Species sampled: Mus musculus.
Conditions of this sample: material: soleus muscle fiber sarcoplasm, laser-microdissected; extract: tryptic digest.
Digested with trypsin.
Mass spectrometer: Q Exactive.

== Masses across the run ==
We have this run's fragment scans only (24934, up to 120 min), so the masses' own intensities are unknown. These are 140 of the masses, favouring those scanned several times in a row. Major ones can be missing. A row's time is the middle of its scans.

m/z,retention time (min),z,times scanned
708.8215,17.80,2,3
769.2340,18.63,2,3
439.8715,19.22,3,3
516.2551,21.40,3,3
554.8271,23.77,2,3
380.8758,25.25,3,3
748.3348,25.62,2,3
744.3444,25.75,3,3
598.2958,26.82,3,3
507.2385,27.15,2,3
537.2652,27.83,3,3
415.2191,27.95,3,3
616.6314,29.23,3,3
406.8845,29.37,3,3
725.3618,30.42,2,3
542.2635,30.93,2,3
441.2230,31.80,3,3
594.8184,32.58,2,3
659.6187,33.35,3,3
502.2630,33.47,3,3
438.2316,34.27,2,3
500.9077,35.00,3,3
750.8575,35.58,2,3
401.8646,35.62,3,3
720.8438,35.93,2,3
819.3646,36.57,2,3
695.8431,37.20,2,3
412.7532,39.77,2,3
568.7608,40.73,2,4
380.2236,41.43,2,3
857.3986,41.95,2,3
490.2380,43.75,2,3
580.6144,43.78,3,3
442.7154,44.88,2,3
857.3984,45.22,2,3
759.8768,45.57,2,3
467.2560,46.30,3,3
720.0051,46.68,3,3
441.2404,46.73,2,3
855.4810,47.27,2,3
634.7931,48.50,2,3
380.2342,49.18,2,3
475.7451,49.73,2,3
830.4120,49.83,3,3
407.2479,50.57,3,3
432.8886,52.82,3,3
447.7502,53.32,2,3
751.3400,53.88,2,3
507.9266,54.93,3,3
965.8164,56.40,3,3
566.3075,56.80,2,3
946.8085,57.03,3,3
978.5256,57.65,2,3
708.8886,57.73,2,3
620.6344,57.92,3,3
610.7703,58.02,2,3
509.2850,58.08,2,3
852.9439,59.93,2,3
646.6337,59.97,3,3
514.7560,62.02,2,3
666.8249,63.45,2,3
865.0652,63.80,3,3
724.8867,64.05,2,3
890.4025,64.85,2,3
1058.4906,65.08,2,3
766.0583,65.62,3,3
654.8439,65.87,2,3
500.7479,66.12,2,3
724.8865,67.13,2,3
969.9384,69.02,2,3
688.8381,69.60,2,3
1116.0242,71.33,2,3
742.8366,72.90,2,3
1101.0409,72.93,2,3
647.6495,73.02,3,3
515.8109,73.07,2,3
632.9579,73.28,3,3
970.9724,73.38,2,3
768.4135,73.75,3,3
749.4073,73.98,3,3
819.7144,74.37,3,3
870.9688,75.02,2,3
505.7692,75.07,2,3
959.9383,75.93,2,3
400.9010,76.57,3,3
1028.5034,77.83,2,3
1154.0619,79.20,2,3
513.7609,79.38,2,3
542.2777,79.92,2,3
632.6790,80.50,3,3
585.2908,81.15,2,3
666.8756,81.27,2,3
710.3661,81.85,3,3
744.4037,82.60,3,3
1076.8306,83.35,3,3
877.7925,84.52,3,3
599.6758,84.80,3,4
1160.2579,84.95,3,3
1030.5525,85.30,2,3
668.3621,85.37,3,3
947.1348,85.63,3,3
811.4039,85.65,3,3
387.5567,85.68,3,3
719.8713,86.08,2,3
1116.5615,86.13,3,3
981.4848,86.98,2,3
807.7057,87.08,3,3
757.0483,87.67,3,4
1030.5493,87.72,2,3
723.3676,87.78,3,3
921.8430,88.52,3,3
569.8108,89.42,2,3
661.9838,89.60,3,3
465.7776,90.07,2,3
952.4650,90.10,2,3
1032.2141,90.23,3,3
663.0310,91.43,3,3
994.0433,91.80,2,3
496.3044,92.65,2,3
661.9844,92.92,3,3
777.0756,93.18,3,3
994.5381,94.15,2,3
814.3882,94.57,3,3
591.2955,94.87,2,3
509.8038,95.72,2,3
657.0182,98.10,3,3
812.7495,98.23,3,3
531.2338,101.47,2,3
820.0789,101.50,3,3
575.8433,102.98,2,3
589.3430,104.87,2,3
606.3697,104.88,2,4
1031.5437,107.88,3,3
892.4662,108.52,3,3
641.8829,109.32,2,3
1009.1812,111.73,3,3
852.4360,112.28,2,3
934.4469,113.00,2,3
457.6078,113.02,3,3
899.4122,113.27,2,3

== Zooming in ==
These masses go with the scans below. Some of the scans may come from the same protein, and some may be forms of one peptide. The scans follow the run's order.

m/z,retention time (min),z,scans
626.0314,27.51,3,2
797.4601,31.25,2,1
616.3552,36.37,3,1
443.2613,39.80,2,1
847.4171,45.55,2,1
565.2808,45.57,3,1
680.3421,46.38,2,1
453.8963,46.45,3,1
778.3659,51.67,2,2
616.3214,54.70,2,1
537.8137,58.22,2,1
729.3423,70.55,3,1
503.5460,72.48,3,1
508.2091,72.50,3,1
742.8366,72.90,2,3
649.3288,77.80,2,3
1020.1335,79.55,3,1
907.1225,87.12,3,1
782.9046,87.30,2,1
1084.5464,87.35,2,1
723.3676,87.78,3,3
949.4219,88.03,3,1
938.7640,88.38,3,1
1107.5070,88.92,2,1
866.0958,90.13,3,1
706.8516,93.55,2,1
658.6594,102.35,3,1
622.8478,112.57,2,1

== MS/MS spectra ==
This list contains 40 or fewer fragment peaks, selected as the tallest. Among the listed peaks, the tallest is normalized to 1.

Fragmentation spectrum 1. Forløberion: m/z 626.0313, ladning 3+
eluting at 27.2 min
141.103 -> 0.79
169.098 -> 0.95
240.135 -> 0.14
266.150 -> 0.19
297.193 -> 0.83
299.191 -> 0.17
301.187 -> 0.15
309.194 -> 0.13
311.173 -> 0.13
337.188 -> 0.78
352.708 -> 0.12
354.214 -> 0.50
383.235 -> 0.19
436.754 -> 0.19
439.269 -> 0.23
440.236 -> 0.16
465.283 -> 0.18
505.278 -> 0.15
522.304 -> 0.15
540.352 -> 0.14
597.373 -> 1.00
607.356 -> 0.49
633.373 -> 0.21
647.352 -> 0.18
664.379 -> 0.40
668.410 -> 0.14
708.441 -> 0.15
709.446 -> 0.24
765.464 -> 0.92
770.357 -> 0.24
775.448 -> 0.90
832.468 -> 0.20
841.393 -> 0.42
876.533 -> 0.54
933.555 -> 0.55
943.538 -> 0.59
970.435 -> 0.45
Interpreted peaks:
- y2, 301.187
- y5, 597.373
- y5++, 299.191
- y6, 668.410
- y7, 765.464
- y7++, 383.235
- y9, 933.555
- b3, 297.193
- b5, 439.269
- b7, 607.356
- b8++, 352.708
- b9, 775.448
- b10++, 436.754
- b11, 943.538
- internal PA-CO, 141.103
- internal PA, 169.098
- internal PAA, 240.135
- internal PAP, 266.150
- internal PAAA, 311.173
- internal APAP, 337.188
- internal PAPAK, 465.283
- internal PAPAPA, 505.278
Shortlist: {"KPAAAPAPAPAPAPAPAKPK(cam)": "low, 45%", "KPAAAPAPAPAPAPAPAK(cam)PK": "very low, 15%"}
From: Myosin light chain 1/3, skeletal muscle isoform (Myl1, P05977), if the peptide is right

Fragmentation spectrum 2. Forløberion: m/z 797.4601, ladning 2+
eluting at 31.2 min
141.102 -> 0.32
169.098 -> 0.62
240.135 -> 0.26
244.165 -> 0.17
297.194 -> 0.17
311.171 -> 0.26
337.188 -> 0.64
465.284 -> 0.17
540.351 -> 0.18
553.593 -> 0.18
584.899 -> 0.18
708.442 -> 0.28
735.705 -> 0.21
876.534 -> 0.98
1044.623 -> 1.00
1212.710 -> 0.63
Interpreted peaks:
- y2, 244.165
- y5, 540.351
- y7, 708.442
- y9, 876.534
- y11, 1044.623
- y13, 1212.710
- b4, 311.171
- internal AP-CO, 141.102
- internal AP, 169.098
- internal AAP, 240.135
- internal PAK, 297.194
- internal APAP, 337.188
- internal PAPAK, 465.284
Shortlist: {"AAAPAPAPAPAPAPAKPK": "high, 90%"}
From: Myosin light chain 1/3, skeletal muscle isoform (Myl1, P05977)

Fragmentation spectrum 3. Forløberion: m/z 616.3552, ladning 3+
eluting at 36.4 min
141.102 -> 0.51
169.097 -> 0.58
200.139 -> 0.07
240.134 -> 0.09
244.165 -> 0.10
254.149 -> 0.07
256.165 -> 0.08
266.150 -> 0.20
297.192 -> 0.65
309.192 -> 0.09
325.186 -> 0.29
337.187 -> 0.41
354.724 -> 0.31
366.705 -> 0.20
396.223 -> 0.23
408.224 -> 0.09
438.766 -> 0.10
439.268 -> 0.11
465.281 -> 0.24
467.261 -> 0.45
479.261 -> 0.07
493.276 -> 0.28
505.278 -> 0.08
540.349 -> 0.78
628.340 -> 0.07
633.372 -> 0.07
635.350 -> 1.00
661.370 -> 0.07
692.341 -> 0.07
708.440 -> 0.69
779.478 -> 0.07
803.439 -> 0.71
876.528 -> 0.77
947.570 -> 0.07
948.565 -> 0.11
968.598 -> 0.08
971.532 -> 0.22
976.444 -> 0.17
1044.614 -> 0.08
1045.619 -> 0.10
Against scan 2, this peptide measures about 253.14 Da heavier. Shared peaks include that scan's y2, y5, y7, y9 and y11.
Interpreted peaks:
- y2, 244.165
- y5, 540.349
- y7, 708.440
- y7++, 354.724
- y8, 779.478
- y9, 876.528
- y9++, 438.766
- y10, 947.570
- y11, 1044.614
- b2, 254.149
- b3, 325.186
- b4, 396.223
- b5, 467.261
- b7, 635.350
- b8++, 366.705
- b9, 803.439
- b11, 971.532
- a3, 297.192
- a5, 439.268
- internal PA-CO, 141.102
- internal PA, 169.097
- internal AK, 200.139
- internal PAA, 240.134
- internal PAP, 266.150
- internal APAP, 337.187
- internal PAAAP, 408.224
- internal PAPAK, 465.281
- internal PAAAPA, 479.261
- internal PAPAPA, 505.278
Shortlist: {"(fo)-KPAAAPAPAPAPAPAPAKPK": "low, 60%", "K(fo)PAAAPAPAPAPAPAPAKPK": "very low, 10%"}
From: Myosin light chain 1/3, skeletal muscle isoform (Myl1, P05977), if the peptide is right

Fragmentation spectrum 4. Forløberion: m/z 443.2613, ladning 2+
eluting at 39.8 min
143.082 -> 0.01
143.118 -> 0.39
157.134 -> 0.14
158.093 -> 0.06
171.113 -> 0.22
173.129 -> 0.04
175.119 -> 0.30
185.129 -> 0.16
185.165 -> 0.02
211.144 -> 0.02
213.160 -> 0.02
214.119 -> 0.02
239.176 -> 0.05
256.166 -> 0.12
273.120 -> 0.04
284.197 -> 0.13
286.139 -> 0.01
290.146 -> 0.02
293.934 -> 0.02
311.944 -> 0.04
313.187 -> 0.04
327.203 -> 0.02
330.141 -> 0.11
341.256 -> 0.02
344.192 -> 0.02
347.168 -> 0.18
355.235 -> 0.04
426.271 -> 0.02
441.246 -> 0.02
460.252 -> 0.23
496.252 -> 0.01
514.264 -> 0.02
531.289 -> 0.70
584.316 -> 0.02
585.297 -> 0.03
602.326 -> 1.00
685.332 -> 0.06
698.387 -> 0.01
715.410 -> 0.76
Interpreted peaks:
- y1, 175.119
- y4, 531.289
- y5, 602.326
- b2, 185.129
- b3, 284.197
- b4, 355.235
- y1-NH3, 158.093
- y4-NH3, 514.264
- y5-H2O, 584.316
- y5-NH3, 585.297
- a2, 157.134
- internal AV-CO, 143.118
- internal AV, 171.113
Shortlist: {"IAVALENR": "low, 50%", "AVLENALR": "very low, 5%"}
From: Uncharacterized protein (Gm9927, Q8CC24), if the peptide is right

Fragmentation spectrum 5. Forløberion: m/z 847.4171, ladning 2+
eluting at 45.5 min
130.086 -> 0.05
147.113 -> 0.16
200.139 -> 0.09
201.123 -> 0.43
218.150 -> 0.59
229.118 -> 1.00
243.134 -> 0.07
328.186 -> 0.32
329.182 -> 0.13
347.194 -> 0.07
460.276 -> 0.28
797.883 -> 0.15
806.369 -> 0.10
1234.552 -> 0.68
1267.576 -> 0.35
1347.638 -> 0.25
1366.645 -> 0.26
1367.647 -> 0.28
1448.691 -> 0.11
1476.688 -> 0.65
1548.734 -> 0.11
Interpreted peaks:
- y1, 147.113
- y2, 218.150
- y3, 347.194
- y4, 460.276
- y10, 1267.576
- y11, 1366.645
- y13++, 797.883
- b2, 229.118
- b3, 328.186
- b10, 1234.552
- b11, 1347.638
- b12, 1476.688
- y1-NH3, 130.086
- y2-H2O, 200.139
- y3-H2O, 329.182
- y12-NH3, 1448.691
- a2, 201.123
- internal IE, 243.134
- y11 13C, 1367.647
Shortlist: {"VEVVDEERYDIEAK": "very high, 99%"}
From: Troponin I, slow skeletal muscle (Tnni1, Q9WUZ5)

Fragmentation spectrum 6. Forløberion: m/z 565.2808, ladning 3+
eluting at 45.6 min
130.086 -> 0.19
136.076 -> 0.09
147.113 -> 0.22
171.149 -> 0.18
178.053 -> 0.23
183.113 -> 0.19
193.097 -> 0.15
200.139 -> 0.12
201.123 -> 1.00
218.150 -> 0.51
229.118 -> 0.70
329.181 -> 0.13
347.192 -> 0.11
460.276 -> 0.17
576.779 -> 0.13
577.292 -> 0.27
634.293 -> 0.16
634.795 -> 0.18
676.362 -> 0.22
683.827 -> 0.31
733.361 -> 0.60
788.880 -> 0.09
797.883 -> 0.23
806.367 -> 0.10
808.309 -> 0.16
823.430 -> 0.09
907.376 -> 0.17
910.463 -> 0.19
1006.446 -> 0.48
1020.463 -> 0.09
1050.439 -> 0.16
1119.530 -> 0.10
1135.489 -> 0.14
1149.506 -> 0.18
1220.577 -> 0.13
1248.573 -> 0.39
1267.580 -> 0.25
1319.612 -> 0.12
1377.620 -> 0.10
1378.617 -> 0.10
Same neutral mass as scan 5, at another charge and at about the same time. Shared peaks include scan 5's b2, y1, y2, y3, y4, y10 and y13++.
Interpreted peaks:
- y1, 147.113
- y2, 218.150
- y3, 347.192
- y4, 460.276
- y9++, 576.779
- y10, 1267.580
- y10++, 634.293
- y11++, 683.827
- y12++, 733.361
- y13++, 797.883
- b2, 229.118
- b9, 1119.530
- y1-NH3, 130.086
- y2-H2O, 200.139
- y3-H2O, 329.181
- y13-H2O++, 788.880
- a2, 201.123
- imm Y, 136.076
- y10++ 13C, 634.795
Shortlist: {"VEVVDEERYDIEAK": "very high, 99%"}
From: Troponin I, slow skeletal muscle (Tnni1, Q9WUZ5)
Another precursor seems to contribute: GYSFVTTAER (2+), giving y5 577.292, y6 676.362, y7 823.430, y8 910.463

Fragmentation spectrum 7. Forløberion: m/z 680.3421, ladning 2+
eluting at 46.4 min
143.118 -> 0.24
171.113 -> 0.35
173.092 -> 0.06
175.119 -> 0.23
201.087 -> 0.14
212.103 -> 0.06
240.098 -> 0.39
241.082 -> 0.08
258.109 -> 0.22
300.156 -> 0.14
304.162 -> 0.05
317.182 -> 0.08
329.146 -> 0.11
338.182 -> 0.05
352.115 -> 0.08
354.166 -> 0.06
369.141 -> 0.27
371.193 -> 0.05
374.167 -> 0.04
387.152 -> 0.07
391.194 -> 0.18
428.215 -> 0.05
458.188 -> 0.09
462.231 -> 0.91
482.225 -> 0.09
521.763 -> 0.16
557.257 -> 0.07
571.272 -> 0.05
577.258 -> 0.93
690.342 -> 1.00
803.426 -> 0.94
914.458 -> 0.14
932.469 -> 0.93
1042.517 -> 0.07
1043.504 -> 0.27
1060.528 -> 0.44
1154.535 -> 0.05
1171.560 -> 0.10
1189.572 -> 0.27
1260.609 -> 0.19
Interpreted peaks:
- y1, 175.119
- y2, 304.162
- y3, 391.194
- y4, 462.231
- y5, 577.258
- y6, 690.342
- y7, 803.426
- y8, 932.469
- y9, 1060.528
- y10, 1189.572
- y11, 1260.609
- b2, 171.113
- b3, 300.156
- b4, 428.215
- b5, 557.257
- y3-NH3, 374.167
- y8-H2O, 914.458
- y9-H2O, 1042.517
- y9-NH3, 1043.504
- y9-H2O++, 521.763
- y10-H2O, 1171.560
- a2, 143.118
- internal AE-CO, 173.092
- internal AE, 201.087
- internal EQ-H2O, 240.098
- internal EQ, 258.109
- internal AEQ, 329.146
- internal EQE-H2O, 369.141
- internal QEL, 371.193
- internal EQE, 387.152
- internal AEQE, 458.188
Shortlist: {"VAEQELLDASER": "very high, 99%"}
From: Myosin-4 (Myh4, Q5SX39)

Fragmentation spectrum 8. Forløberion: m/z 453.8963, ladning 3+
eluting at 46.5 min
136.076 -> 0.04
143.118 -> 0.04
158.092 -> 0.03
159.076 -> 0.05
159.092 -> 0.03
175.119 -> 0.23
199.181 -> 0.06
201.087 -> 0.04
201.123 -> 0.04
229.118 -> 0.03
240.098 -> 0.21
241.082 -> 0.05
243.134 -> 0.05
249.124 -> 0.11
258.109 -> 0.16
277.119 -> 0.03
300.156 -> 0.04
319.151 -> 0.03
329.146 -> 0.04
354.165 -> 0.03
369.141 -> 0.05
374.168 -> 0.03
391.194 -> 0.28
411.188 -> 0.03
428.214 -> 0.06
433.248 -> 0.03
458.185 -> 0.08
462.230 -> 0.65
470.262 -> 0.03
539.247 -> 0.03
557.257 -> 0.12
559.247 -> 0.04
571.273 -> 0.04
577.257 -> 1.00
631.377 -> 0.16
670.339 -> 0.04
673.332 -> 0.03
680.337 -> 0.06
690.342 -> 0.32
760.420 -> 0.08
The same neutral mass as scan 7, in a different charge state and at about the same time. The peaks in common include scan 7's b3, b4, b5, y1, y3, y4, y5 and y6.
Interpreted peaks:
- y1, 175.119
- y3, 391.194
- y4, 462.230
- y5, 577.257
- y6, 690.342
- b3, 300.156
- b4, 428.214
- b5, 557.257
- b6, 670.339
- y1-NH3, 158.092
- y3-NH3, 374.168
- y5-H2O, 559.247
- b4-NH3, 411.188
- b5-H2O, 539.247
- a2, 143.118
- precursor++, 680.337
- internal AS, 159.076
- internal AE, 201.087
- internal LD-CO, 201.123
- internal LD, 229.118
- internal EQ-H2O, 240.098
- internal EL, 243.134
- internal EQ, 258.109
- internal AEQ, 329.146
- internal AEQE, 458.185
Shortlist: {"VAEQELLDASER": "very high, 99%"}
From: Myosin-4 (Myh4, Q5SX39)

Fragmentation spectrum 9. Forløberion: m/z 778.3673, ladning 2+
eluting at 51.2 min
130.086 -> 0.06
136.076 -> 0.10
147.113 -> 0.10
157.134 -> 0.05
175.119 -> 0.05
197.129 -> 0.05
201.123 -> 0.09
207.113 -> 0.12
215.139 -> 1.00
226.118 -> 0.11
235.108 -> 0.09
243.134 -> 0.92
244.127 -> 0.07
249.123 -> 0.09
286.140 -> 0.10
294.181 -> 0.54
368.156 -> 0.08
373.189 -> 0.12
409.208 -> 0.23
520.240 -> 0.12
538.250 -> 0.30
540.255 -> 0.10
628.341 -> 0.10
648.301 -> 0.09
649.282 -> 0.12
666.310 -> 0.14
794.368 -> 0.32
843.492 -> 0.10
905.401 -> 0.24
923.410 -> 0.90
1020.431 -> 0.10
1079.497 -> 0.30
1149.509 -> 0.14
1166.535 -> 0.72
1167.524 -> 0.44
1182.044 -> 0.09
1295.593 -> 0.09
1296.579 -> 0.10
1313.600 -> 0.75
Interpreted peaks:
- y1, 147.113
- y2, 294.181
- y3, 409.208
- y4, 538.250
- y5, 666.310
- y6, 794.368
- y7, 923.410
- y8, 1079.497
- y8++, 540.255
- y9, 1166.535
- y10, 1313.600
- b2, 243.134
- y1-NH3, 130.086
- y4-H2O, 520.240
- y5-H2O, 648.301
- y5-NH3, 649.282
- y7-H2O, 905.401
- y9-NH3, 1149.509
- y10-H2O, 1295.593
- y10-NH3, 1296.579
- a2, 215.139
- internal FS-CO, 207.113
- internal SK(fo)-H2O, 226.118
- internal FS, 235.108
- internal SK(fo), 244.127
- internal K(fo)E, 286.140
Shortlist: {"IEFSK(fo)EQQEDFK": "high, 90%"}
From: Myosin light chain 1/3, skeletal muscle isoform (Myl1, P05977)

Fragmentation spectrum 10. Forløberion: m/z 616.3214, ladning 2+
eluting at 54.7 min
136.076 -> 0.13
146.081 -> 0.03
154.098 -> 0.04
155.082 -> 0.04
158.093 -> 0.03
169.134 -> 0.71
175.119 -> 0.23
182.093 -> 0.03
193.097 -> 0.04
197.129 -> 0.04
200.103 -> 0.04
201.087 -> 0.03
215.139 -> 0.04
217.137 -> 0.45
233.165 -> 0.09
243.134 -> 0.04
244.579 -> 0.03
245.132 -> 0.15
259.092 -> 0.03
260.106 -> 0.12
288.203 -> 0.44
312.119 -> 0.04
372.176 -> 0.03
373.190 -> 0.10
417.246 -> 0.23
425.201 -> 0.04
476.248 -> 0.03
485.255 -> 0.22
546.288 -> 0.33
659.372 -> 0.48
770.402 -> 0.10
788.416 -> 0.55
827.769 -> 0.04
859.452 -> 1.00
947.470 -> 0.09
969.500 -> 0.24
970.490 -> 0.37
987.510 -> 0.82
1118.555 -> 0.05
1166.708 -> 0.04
Interpreted peaks:
- y1, 175.119
- y2, 288.203
- y3, 417.246
- y4, 546.288
- y5, 659.372
- y6, 788.416
- y7, 859.452
- y8, 987.510
- y9, 1118.555
- b2, 245.132
- b3, 373.190
- y1-NH3, 158.093
- y6-H2O, 770.402
- y8-H2O, 969.500
- y8-NH3, 970.490
- y8-H2O++, 485.255
- a2, 217.137
- internal QA, 200.103
- internal AE, 201.087
- internal EI-CO, 215.139
- internal EI, 243.134
- internal EE, 259.092
- internal MQ, 260.106
- internal EIE, 372.176
Shortlist: {"LMQAEIEELR": "very high, 99%"}
From: Myosin-4 (Myh4, Q5SX39)

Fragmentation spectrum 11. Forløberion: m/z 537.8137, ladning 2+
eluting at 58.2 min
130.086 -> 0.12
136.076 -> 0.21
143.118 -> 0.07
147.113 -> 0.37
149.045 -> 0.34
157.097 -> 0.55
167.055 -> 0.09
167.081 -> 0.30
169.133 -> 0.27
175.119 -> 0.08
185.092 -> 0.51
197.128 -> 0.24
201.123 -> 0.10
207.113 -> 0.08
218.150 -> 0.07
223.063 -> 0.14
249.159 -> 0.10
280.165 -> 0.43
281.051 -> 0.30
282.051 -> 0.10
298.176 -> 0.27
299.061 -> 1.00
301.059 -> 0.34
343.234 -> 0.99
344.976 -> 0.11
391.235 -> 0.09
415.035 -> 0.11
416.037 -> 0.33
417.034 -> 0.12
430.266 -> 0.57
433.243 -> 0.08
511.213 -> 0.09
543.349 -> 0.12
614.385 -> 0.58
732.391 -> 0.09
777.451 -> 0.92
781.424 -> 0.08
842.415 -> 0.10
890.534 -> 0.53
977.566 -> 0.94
Interpreted peaks:
- y1, 147.113
- y3, 343.234
- y4, 430.266
- y5, 543.349
- y6, 614.385
- y7, 777.451
- y8, 890.534
- y9, 977.566
- b2, 185.092
- b3, 298.176
- b7, 732.391
- y1-NH3, 130.086
- b2-H2O, 167.081
- b3-H2O, 280.165
- a2, 157.097
- internal PV-CO, 169.133
- internal PV, 197.128
- internal SL, 201.123
- imm Y, 136.076
Shortlist: {"PSLYALSPVK": "very high, 99%"}
From: Synaptopodin (Synpo, Q8CC35)

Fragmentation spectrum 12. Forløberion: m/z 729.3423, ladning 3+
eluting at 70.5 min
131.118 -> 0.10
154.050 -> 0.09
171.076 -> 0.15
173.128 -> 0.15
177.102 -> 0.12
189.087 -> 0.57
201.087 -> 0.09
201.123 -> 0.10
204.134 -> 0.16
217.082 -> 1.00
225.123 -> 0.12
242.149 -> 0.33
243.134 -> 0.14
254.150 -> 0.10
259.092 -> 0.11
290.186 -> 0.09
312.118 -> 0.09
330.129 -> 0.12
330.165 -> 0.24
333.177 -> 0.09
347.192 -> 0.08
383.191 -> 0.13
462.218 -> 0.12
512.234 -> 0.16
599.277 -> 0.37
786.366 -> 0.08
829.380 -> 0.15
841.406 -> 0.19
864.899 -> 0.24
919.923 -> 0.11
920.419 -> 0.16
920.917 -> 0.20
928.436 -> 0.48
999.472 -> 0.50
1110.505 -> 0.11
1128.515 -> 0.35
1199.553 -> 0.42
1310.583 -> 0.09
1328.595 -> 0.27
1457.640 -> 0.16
Interpreted peaks:
- y2, 204.134
- y3, 333.177
- y4, 462.218
- y5, 599.277
- y7, 841.406
- y8, 928.436
- y9, 999.472
- y10, 1128.515
- y11, 1199.553
- y12, 1328.595
- y13, 1457.640
- y15++, 829.380
- y16++, 864.899
- b2, 217.082
- b3, 330.165
- y10-H2O, 1110.505
- y12-H2O, 1310.583
- y17-H2O++, 919.923
- y17-NH3++, 920.419
- b5-NH3, 512.234
- a2, 189.087
- internal SL-CO, 173.128
- internal EA, 201.087
- internal SL, 201.123
- internal EL-H2O, 225.123
- internal LQ, 242.149
- internal EL, 243.134
- internal EE, 259.092
- internal EEA-H2O, 312.118
- internal EEA, 330.129
- y17-NH3++ 13C, 920.917
Shortlist: {"SELQASLEEAEASLEHEEGK": "very high, 99%"}
From: Myosin-4 (Myh4, Q5SX39)

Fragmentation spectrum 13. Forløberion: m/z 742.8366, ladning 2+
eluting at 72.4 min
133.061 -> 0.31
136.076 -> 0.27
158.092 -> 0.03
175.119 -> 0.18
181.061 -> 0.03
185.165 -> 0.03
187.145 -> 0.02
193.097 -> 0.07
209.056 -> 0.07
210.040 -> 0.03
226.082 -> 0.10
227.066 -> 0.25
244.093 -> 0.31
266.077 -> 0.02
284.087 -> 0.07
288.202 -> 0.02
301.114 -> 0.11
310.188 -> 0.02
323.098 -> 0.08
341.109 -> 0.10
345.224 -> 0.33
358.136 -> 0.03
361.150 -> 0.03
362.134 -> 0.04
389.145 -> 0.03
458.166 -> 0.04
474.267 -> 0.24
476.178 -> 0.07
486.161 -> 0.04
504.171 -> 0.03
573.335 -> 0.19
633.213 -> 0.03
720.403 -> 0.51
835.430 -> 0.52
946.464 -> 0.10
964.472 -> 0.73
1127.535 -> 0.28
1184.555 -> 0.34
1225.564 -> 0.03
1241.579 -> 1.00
Interpreted peaks:
- y1, 175.119
- y2, 288.202
- y3, 345.224
- y4, 474.267
- y5, 573.335
- y6, 720.403
- y7, 835.430
- y8, 964.472
- y9, 1127.535
- y10, 1184.555
- y11, 1241.579
- b2, 244.093
- b3, 301.114
- b4, 358.136
- y1-NH3, 158.092
- y8-H2O, 946.464
- b2-H2O, 226.082
- b2-NH3, 227.066
- b3-NH3, 284.087
- b4-NH3, 341.109
- b5-NH3, 504.171
- b6-NH3, 633.213
- imm Y, 136.076
Shortlist: {"DQGGYEDFVEGLR": "very high, 99%"}
From: Myosin light chain 1/3, skeletal muscle isoform (Myl1, P05977)

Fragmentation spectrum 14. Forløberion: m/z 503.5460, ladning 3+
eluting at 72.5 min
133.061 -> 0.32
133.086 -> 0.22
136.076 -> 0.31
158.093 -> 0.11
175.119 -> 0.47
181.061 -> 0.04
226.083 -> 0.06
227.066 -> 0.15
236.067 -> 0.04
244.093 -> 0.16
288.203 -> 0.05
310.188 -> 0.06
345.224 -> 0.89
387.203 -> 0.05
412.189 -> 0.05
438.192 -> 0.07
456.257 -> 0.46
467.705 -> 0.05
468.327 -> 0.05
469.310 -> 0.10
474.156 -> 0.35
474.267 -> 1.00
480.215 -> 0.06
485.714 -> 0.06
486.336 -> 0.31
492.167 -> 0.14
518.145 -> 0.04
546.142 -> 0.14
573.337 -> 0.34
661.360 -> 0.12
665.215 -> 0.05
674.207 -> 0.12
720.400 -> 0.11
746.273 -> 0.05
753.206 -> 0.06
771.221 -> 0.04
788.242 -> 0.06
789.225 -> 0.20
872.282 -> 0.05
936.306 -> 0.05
Relative to scan 13, this peptide measures about 23.96 Da heavier. The peaks in common include that scan's b2, y1, y2, y3, y4, y5 and y6.
Interpreted peaks:
- y1, 175.119
- y2, 288.203
- y3, 345.224
- y4, 474.267
- y5, 573.337
- y6, 720.400
- b2, 244.093
- b6, 674.207
- b7, 789.225
- y1-NH3, 158.093
- y4-H2O, 456.257
- y8-H2O++, 485.714
- b2-H2O, 226.083
- b2-NH3, 227.066
- b7-H2O, 771.221
- imm Y, 136.076
Shortlist: {"DQGGYEDFVEGLR with an aluminium ion in place of three protons (+23.958 Da); the site is not settled": "high, 90%"}
From: Myosin light chain 1/3, skeletal muscle isoform (Myl1, P05977)

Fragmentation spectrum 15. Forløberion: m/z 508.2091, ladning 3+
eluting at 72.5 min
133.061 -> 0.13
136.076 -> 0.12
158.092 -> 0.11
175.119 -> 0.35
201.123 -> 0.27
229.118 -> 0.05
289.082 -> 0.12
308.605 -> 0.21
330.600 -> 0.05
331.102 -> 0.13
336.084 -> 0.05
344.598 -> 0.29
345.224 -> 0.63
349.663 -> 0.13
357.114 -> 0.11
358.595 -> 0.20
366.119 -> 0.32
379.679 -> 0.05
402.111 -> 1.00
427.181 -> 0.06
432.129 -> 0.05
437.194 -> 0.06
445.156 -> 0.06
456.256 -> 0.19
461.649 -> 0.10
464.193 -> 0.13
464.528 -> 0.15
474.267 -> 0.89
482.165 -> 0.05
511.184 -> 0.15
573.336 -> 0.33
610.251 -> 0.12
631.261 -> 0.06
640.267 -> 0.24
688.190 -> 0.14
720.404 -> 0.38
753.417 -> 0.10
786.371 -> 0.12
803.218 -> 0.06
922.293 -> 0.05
Against scan 13, the neutral mass is about 37.95 Da heavier. Recurring here: that scan's y1, y3, y4, y5 and y6.
Interpreted peaks:
- y1, 175.119
- y3, 345.224
- y4, 474.267
- y5, 573.336
- y6, 720.404
- y11++, 640.267
- y11+++, 427.181
- b6, 688.190
- b7, 803.218
- y1-NH3, 158.092
- y4-H2O, 456.256
- y11-H2O++, 631.261
- internal VE-CO, 201.123
- internal VE, 229.118
- imm Y, 136.076
Shortlist: {"DQGGYEDFVEGLR, carrying a calcium ion in place of two protons (+37.947 Da) at an undetermined site": "high, 90%"}
From: Myosin light chain 1/3, skeletal muscle isoform (Myl1, P05977)

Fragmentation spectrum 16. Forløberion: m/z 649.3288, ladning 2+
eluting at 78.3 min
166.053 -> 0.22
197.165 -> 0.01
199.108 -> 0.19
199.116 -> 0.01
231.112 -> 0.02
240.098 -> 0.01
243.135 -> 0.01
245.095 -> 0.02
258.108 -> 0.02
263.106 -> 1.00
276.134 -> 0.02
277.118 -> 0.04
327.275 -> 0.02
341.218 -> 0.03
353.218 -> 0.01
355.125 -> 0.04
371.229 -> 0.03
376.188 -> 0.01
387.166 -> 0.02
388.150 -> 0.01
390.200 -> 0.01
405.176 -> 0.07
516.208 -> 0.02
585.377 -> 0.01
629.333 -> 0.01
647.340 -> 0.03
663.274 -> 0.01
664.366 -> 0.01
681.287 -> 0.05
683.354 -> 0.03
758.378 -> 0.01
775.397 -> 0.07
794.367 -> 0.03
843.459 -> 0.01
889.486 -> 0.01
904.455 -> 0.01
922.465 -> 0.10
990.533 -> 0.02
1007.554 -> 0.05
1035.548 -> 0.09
Interpreted peaks:
- y1, 166.053
- y2, 263.106
- y3, 376.188
- b3, 371.229
- b5, 647.340
- b6, 775.397
- b7, 922.465
- b8, 1035.548
- y2-CH4SO, 199.108
- y2-H2O, 245.095
- b3-H2O, 353.218
- b5-H2O, 629.333
- b6-NH3, 758.378
- b7-H2O, 904.455
- a8, 1007.554
- internal EQ-H2O, 240.098
- internal IE, 243.135
- internal EQ, 258.108
- internal QF, 276.134
- internal EF, 277.118
- internal FEQ-H2O, 387.166
- internal IEF, 390.200
- internal FEQ, 405.176
Shortlist: {"KIEFEQFLPM(ox)": "high, 95%"}
From: Myosin light chain 1/3, skeletal muscle isoform (Myl1, P05977)

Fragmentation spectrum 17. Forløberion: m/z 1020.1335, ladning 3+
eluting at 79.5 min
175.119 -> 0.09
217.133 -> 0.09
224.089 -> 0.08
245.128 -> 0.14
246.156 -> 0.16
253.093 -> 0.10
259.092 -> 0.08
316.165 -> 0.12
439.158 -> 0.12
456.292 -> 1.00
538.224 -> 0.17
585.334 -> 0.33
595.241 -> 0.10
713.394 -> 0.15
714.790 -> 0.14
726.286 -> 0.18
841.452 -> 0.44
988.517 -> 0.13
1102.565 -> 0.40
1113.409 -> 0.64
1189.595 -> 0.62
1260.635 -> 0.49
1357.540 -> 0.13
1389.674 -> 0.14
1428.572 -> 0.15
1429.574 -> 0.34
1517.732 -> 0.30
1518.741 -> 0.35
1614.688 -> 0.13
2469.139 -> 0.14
Interpreted peaks:
- y1, 175.119
- y2, 246.156
- y4, 456.292
- y5, 585.334
- y6, 713.394
- y7, 841.452
- y8, 988.517
- y9, 1102.565
- y10, 1189.595
- y11, 1260.635
- y12, 1389.674
- y14, 1517.732
- b2, 253.093
- b4, 439.158
- b5, 538.224
- b6, 595.241
- b7, 726.286
- b10, 1113.409
- b12, 1357.540
- b13, 1428.572
- b13++, 714.790
- internal PF-CO, 217.133
- internal PF, 245.128
- internal EE, 259.092
- internal PFA, 316.165
- y14 13C, 1518.741
Shortlist: {"DHGEVGMEEEPFALGAEASNFQQEPIAR": "very high, 99%"}
From: Synaptopodin (Synpo, Q8CC35)

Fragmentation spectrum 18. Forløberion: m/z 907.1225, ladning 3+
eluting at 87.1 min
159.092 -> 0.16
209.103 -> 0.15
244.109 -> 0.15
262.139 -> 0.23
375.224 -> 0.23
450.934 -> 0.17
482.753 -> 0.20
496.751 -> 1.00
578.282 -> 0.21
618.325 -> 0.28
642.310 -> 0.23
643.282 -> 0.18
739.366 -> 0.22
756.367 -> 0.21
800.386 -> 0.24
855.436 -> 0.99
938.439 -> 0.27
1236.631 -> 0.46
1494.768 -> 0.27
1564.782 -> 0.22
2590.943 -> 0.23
Interpreted peaks:
- y2, 262.139
- y3, 375.224
- y5, 618.325
- y10, 1236.631
- b6, 643.282
- b7, 756.367
- b8, 855.436
- b9++, 496.751
- b10++, 578.282
- b12++, 642.310
- b17++, 938.439
- internal AH, 209.103
- internal GW, 244.109
- imm W, 159.092
Shortlist: {"AEAHFSLVHYAGTVDYNIIGWLDK": "high, 90%"}
From: Myosin-4 (Myh4, Q5SX39)

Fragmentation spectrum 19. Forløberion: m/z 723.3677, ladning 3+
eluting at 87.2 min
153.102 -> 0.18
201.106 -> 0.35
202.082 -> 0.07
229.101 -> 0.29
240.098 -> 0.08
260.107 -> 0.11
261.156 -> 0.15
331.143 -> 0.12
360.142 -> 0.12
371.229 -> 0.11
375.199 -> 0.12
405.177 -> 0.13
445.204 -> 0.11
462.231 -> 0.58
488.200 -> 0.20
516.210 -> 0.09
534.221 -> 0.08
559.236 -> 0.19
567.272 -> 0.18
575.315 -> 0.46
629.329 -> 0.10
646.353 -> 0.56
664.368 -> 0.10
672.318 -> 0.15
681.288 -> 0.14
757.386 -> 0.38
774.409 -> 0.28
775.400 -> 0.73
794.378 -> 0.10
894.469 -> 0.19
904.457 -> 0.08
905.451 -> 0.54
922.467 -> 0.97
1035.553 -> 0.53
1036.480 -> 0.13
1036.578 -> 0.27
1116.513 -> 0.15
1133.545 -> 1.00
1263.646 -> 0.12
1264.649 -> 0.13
Against scan 16, this peptide measures about 870.44 Da heavier. Recurring here: scan 16's b3, b6, b7 and b8. Moved by the same mass: that scan's y2 to 1133.545 (y10 here).
Interpreted peaks:
- y2, 261.156
- y3, 375.199
- y4, 462.231
- y5, 575.315
- y6, 646.353
- y7, 774.409
- y8, 905.451
- y10, 1133.545
- y10++, 567.272
- b3, 371.229
- b6, 775.400
- b7, 922.467
- b8, 1035.553
- b10, 1263.646
- y4-NH3, 445.204
- y10-NH3, 1116.513
- b5-H2O, 629.329
- b6-H2O, 757.386
- b7-H2O, 904.457
- a7, 894.469
- internal PM-CO, 201.106
- internal SN, 202.082
- internal PM, 229.101
- internal MQ, 260.107
- internal MQA, 331.143
- internal PMM, 360.142
- internal FEQ, 405.177
- internal PMMQ, 488.200
- internal EFEQ, 534.221
- internal PMMQA, 559.236
- internal PMMQAI, 672.318
- b10 13C, 1264.649
Shortlist: {"KIEFEQFLPMMQAISNNK": "very high, 99%"}
From: Myosin light chain 1/3, skeletal muscle isoform (Myl1, P05977)

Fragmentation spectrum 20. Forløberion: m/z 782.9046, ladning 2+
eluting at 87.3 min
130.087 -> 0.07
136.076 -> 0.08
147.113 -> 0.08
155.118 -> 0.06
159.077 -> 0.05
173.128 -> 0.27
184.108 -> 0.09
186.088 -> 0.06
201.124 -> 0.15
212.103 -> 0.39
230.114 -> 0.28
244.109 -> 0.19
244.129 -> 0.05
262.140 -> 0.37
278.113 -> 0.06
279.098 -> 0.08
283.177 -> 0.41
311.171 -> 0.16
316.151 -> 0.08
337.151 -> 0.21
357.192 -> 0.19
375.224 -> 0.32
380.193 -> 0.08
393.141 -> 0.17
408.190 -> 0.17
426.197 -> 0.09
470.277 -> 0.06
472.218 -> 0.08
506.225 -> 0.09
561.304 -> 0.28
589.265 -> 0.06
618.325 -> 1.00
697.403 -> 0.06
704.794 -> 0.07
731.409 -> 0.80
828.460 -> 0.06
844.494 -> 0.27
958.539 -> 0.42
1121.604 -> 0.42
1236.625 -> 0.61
Relative to scan 18, the neutral mass is about 1154.55 Da lighter. Shared peaks include that scan's y2, y3, y5 and y10.
Interpreted peaks:
- y1, 147.113
- y2, 262.140
- y3, 375.224
- y4, 561.304
- y5, 618.325
- y6, 731.409
- y7, 844.494
- y8, 958.539
- y9, 1121.604
- y10, 1236.625
- b3, 230.114
- y1-NH3, 130.087
- y2-H2O, 244.129
- b3-H2O, 212.103
- b4-H2O, 311.171
- b5-H2O, 426.197
- b6-H2O, 589.265
- internal GT, 159.077
- internal TV-CO, 173.128
- internal TV, 201.124
- internal GW, 244.109
- internal YN, 278.113
- internal DY, 279.098
- internal TVD, 316.151
- internal IGW, 357.192
- internal DYN, 393.141
- internal IIGW, 470.277
- internal GWLD, 472.218
- internal DYNI, 506.225
- imm Y, 136.076
Shortlist: {"AGTVDYNIIGWLDK": "very high, 99%"}
From: Myosin-4 (Myh4, Q5SX39)

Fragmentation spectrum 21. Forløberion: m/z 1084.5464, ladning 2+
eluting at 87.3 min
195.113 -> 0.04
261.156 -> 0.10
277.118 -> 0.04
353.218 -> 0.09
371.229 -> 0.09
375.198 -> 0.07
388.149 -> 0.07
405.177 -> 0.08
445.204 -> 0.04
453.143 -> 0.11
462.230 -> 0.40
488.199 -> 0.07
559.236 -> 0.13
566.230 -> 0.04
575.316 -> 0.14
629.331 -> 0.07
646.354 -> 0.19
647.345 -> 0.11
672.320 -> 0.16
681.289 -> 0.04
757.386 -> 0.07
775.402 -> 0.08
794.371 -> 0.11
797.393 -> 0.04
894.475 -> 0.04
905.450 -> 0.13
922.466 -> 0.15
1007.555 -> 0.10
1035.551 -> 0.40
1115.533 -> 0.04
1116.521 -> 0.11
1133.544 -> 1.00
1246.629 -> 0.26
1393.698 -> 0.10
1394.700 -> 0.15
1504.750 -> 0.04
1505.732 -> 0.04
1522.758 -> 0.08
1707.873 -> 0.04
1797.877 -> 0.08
The same neutral mass as scan 19, at another charge and at about the same time. Shared peaks include scan 19's b8, y2, y3, y4, y5, y6, y8 and y10.
Interpreted peaks:
- y2, 261.156
- y3, 375.198
- y4, 462.230
- y5, 575.316
- y6, 646.354
- y8, 905.450
- y10, 1133.544
- y11, 1246.629
- y12, 1393.698
- y15, 1797.877
- b3, 371.229
- b5, 647.345
- b6, 775.402
- b7, 922.466
- b8, 1035.551
- b11, 1394.700
- b12, 1522.758
- b13++, 797.393
- y4-NH3, 445.204
- y10-H2O, 1115.533
- y10-NH3, 1116.521
- b3-H2O, 353.218
- b5-H2O, 629.331
- b6-H2O, 757.386
- b12-H2O, 1504.750
- b12-NH3, 1505.732
- a7, 894.475
- a8, 1007.555
- internal EF, 277.118
- internal FEQ, 405.177
- internal PMMQ, 488.199
- internal PMMQA, 559.236
- internal PMMQAI, 672.320
Shortlist: {"KIEFEQFLPMMQAISNNK": "very high, 99%"}
From: Myosin light chain 1/3, skeletal muscle isoform (Myl1, P05977)

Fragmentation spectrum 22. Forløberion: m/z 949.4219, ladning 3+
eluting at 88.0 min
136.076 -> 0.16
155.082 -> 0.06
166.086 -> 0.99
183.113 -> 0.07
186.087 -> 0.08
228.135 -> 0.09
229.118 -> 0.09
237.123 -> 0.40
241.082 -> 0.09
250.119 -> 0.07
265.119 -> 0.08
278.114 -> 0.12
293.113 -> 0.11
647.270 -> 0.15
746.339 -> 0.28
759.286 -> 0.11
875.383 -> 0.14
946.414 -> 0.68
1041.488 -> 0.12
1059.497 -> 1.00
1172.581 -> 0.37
Interpreted peaks:
- y1, 166.086
- y2, 237.123
- b5, 647.270
- b6, 746.339
- b7, 875.383
- b8, 946.414
- b9, 1059.497
- b10, 1172.581
- b9-H2O, 1041.488
- internal GQ, 186.087
- internal IN, 228.135
- internal EV, 229.118
- internal NY-CO, 250.119
- internal YE-CO, 265.119
- internal NY, 278.114
- internal YE, 293.113
- imm Y, 136.076
Shortlist: {"MKEEEVEALLAGQEDSNGC(cam)INYEAF": "high, 90%"}
From: Myosin light chain 1/3, skeletal muscle isoform (Myl1, P05977)

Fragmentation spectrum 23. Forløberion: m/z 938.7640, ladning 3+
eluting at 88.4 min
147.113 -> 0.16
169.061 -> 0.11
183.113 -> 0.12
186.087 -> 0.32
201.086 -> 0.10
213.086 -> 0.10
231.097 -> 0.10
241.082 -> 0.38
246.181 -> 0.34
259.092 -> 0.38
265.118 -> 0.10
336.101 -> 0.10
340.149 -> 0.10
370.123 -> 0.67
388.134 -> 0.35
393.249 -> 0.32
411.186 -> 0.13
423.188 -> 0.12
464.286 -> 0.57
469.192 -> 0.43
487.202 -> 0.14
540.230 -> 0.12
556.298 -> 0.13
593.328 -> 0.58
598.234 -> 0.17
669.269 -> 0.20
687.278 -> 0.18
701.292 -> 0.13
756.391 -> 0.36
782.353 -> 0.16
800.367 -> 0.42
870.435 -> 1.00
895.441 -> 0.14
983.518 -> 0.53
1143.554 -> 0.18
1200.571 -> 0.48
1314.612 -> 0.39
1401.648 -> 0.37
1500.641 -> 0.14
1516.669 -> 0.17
Interpreted peaks:
- y1, 147.113
- y2, 246.181
- y3, 393.249
- y4, 464.286
- y5, 593.328
- y6, 756.391
- y7, 870.435
- y8, 983.518
- y9, 1143.554
- y10, 1200.571
- y11, 1314.612
- y12, 1401.648
- y13, 1516.669
- b2, 259.092
- b3, 388.134
- b4, 487.202
- b6, 687.278
- b7, 800.367
- b2-H2O, 241.082
- b3-H2O, 370.123
- b4-H2O, 469.192
- b5-H2O, 598.234
- b6-H2O, 669.269
- b7-H2O, 782.353
- b8-H2O, 895.441
- a2, 231.097
- internal GQ, 186.087
- internal EA, 201.086
Shortlist: {"EEEVEALLAGQEDSNGC(cam)INYEAFVK": "very high, 99%"}
From: Myosin light chain 1/3, skeletal muscle isoform (Myl1, P05977)

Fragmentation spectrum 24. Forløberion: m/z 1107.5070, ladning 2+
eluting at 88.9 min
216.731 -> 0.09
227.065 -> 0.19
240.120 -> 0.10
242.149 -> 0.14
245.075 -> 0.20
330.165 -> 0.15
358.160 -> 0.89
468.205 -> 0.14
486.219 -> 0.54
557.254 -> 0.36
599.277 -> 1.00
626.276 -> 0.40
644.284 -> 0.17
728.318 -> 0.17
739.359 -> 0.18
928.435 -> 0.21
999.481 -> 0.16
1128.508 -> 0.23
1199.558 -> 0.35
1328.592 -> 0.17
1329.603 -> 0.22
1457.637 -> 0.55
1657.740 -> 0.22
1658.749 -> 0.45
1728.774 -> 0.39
Against scan 12, the neutral mass is about 27.99 Da heavier. Shared peaks include scan 12's y5, y8, y9, y10, y11, y12 and y13. Moved by the same mass: that scan's b2 to 245.075, b3 to 358.160.
Interpreted peaks:
- y5, 599.277
- y6, 728.318
- y8, 928.435
- y9, 999.481
- y10, 1128.508
- y11, 1199.558
- y12, 1328.592
- y13, 1457.637
- y15, 1657.740
- y16, 1728.774
- b2, 245.075
- b3, 358.160
- b4, 486.219
- b5, 557.254
- b6, 644.284
- b2-H2O, 227.065
- b4-H2O, 468.205
- b6-H2O, 626.276
- b7-H2O, 739.359
- a3, 330.165
- internal LQ, 242.149
- y12 13C, 1329.603
Shortlist: {"(fo)-SELQASLEEAEASLEHEEGK": "high, 90%"}
From: Myosin-4 (Myh4, Q5SX39)

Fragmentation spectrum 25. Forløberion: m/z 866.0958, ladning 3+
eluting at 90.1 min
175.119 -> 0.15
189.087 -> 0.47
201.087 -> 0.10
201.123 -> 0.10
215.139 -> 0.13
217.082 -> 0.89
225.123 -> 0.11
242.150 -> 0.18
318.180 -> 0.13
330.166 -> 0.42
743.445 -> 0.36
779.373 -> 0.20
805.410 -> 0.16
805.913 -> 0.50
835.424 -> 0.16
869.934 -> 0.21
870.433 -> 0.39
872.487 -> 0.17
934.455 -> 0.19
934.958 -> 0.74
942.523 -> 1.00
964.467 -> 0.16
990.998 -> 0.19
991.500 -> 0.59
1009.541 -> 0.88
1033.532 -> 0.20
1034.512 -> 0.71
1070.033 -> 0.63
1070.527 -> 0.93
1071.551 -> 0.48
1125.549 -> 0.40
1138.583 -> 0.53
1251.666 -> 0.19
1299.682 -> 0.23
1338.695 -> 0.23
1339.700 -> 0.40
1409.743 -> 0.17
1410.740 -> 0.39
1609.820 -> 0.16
Relative to scan 12, this peptide measures about 410.26 Da heavier. Shared peaks include scan 12's b2 and b3. Moved by the same mass: that scan's y3 to 743.445 (y6 here), y4 to 872.487 (y7 here), y5 to 1009.541 (y8 here), y7 to 1251.666 (y10 here), y8 to 1338.695 (y11 here).
Interpreted peaks:
- y1, 175.119
- y6, 743.445
- y7, 872.487
- y8, 1009.541
- y9, 1138.583
- y10, 1251.666
- y11, 1338.695
- y12, 1409.743
- y14, 1609.820
- y14++, 805.410
- y15++, 869.934
- y16++, 934.455
- y17++, 990.998
- y18++, 1034.512
- y19++, 1070.033
- b2, 217.082
- b3, 330.166
- y20-NH3++, 1125.549
- a2, 189.087
- internal EA, 201.087
- internal SL, 201.123
- internal LQ, 242.150
- y15++ 13C, 870.433
- y19++ 13C, 1070.527
Shortlist: {"SELQASLEEAEASLEHEEGK(fo)ILR": "moderate, 80%"}
From: Myosin-4 (Myh4, Q5SX39), if the peptide is right

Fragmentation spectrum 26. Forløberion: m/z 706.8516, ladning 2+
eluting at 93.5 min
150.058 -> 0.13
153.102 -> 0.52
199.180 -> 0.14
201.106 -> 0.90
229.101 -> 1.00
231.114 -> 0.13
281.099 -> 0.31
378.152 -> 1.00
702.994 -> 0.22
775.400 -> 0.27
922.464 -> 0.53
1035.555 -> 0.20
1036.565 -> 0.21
Compared with scan 21, this peptide measures about 755.39 Da lighter. Recurring here: that scan's b6, b7 and b8. Moved by the same mass: that scan's y8 to 150.058 (y1 here), y10 to 378.152 (y3 here).
Interpreted peaks:
- y1, 150.058
- y2, 281.099
- y3, 378.152
- b6, 775.400
- b7, 922.464
- b8, 1035.555
- internal PM-CO, 201.106
- internal PM, 229.101
- b8 13C, 1036.565
Shortlist: {"KIEFEQFLPMM": "very high, 99%"}
From: Myosin light chain 1/3, skeletal muscle isoform (Myl1, P05977)

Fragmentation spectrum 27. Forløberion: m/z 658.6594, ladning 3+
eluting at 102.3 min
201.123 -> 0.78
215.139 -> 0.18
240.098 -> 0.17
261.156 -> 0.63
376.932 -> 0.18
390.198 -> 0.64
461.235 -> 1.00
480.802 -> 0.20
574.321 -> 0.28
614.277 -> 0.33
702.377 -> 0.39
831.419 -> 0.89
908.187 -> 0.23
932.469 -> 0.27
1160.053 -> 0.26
Interpreted peaks:
- y3, 261.156
- y5, 461.235
- y6, 574.321
- y7, 702.377
- y8, 831.419
- y9, 932.469
- b5, 614.277
- internal IS, 201.123
- internal LT, 215.139
Shortlist: {"NLQEEISDLTEQLGE(me)GGK": "very low, 35%"}
From: Myosin-6 (Myh6, Q02566), if the peptide is right

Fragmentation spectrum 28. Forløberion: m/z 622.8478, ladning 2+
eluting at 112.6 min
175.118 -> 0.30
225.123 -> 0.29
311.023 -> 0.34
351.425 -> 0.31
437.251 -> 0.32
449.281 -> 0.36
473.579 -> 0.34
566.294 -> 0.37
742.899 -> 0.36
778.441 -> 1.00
Interpreted peaks:
- y1, 175.118
- y3, 437.251
- y4, 566.294
- y6, 778.441
- b2, 225.123
Shortlist: {"(pyro)-QLELLVEYVR": "very high, 99%"}
From: Ubiquinol-cytochrome c reductase complex assembly factor 1 (Uqcc1, Q9CWU6)

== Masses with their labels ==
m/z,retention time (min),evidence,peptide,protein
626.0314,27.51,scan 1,KPAAAPAPAPAPAPAPAKPK(cam) (only a guess),"Myl1, if the peptide is right"
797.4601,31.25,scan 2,AAAPAPAPAPAPAPAKPK,Myl1
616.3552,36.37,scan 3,(fo)-KPAAAPAPAPAPAPAPAKPK (uncertain),"Myl1, if the peptide is right"
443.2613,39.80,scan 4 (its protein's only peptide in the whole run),IAVALENR (uncertain),"Uncharacterized protein (Q8CC24), if the peptide is right (rests on one peptide)"
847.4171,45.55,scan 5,VEVVDEERYDIEAK,Tnni1
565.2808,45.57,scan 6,VEVVDEERYDIEAK,Tnni1
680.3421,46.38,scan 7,VAEQELLDASER,Myh4
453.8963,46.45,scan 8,VAEQELLDASER,Myh4
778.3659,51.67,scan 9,IEFSK(fo)EQQEDFK,Myl1
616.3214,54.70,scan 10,LMQAEIEELR,Myh4
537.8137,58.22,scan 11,PSLYALSPVK,Synpo
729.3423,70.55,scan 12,SELQASLEEAEASLEHEEGK,Myh4
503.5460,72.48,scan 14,DQGGYEDFVEGLR with an aluminium ion in place of three protons (+23.958 Da) (unlocalised),Myl1
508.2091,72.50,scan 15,"DQGGYEDFVEGLR and a calcium ion in place of two protons (+37.947 Da), position not fixed by the fragments",Myl1
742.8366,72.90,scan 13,DQGGYEDFVEGLR,Myl1
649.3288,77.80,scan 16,KIEFEQFLPM(ox),Myl1
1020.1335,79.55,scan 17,DHGEVGMEEEPFALGAEASNFQQEPIAR,Synpo
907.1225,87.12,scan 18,AEAHFSLVHYAGTVDYNIIGWLDK,Myh4
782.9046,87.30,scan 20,AGTVDYNIIGWLDK,Myh4
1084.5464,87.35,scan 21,KIEFEQFLPMMQAISNNK,Myl1
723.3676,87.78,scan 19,KIEFEQFLPMMQAISNNK,Myl1
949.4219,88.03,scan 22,MKEEEVEALLAGQEDSNGC(cam)INYEAF,Myl1
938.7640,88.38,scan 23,EEEVEALLAGQEDSNGC(cam)INYEAFVK,Myl1
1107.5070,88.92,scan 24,(fo)-SELQASLEEAEASLEHEEGK,Myh4
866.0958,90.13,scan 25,SELQASLEEAEASLEHEEGK(fo)ILR (uncertain),"Myh4, if the peptide is right"
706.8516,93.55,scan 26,KIEFEQFLPMM,Myl1
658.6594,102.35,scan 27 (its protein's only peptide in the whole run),NLQEEISDLTEQLGE(me)GGK (only a guess),"Myh6, if the peptide is right (rests on one peptide)"
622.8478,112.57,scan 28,(pyro)-QLELLVEYVR,Uqcc1

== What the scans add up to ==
- Scans 2, 9, 13, 14, 15, 16, 19, 21, 22, 23 and 26: 8 peptides of Myosin light chain 1/3, skeletal muscle isoform (Myl1, P05977). These scans cover residues 11-28, 39-50, 101-131 and 157-183 of its 188 residues. Scans 1 and 3 may belong here too.
- Scans 7, 8, 10, 12, 18, 20 and 24: 5 peptides of Myosin-4 (Myh4, Q5SX39). These scans cover residues 576-599, 1542-1561, 1684-1693 and 1705-1716 of its 1939 residues. Scan 25 may belong here too.
- Scans 11 and 17: 2 peptides of Synaptopodin (Synpo, Q8CC35). These scans cover residues 641-668 and 799-808 of its 929 residues.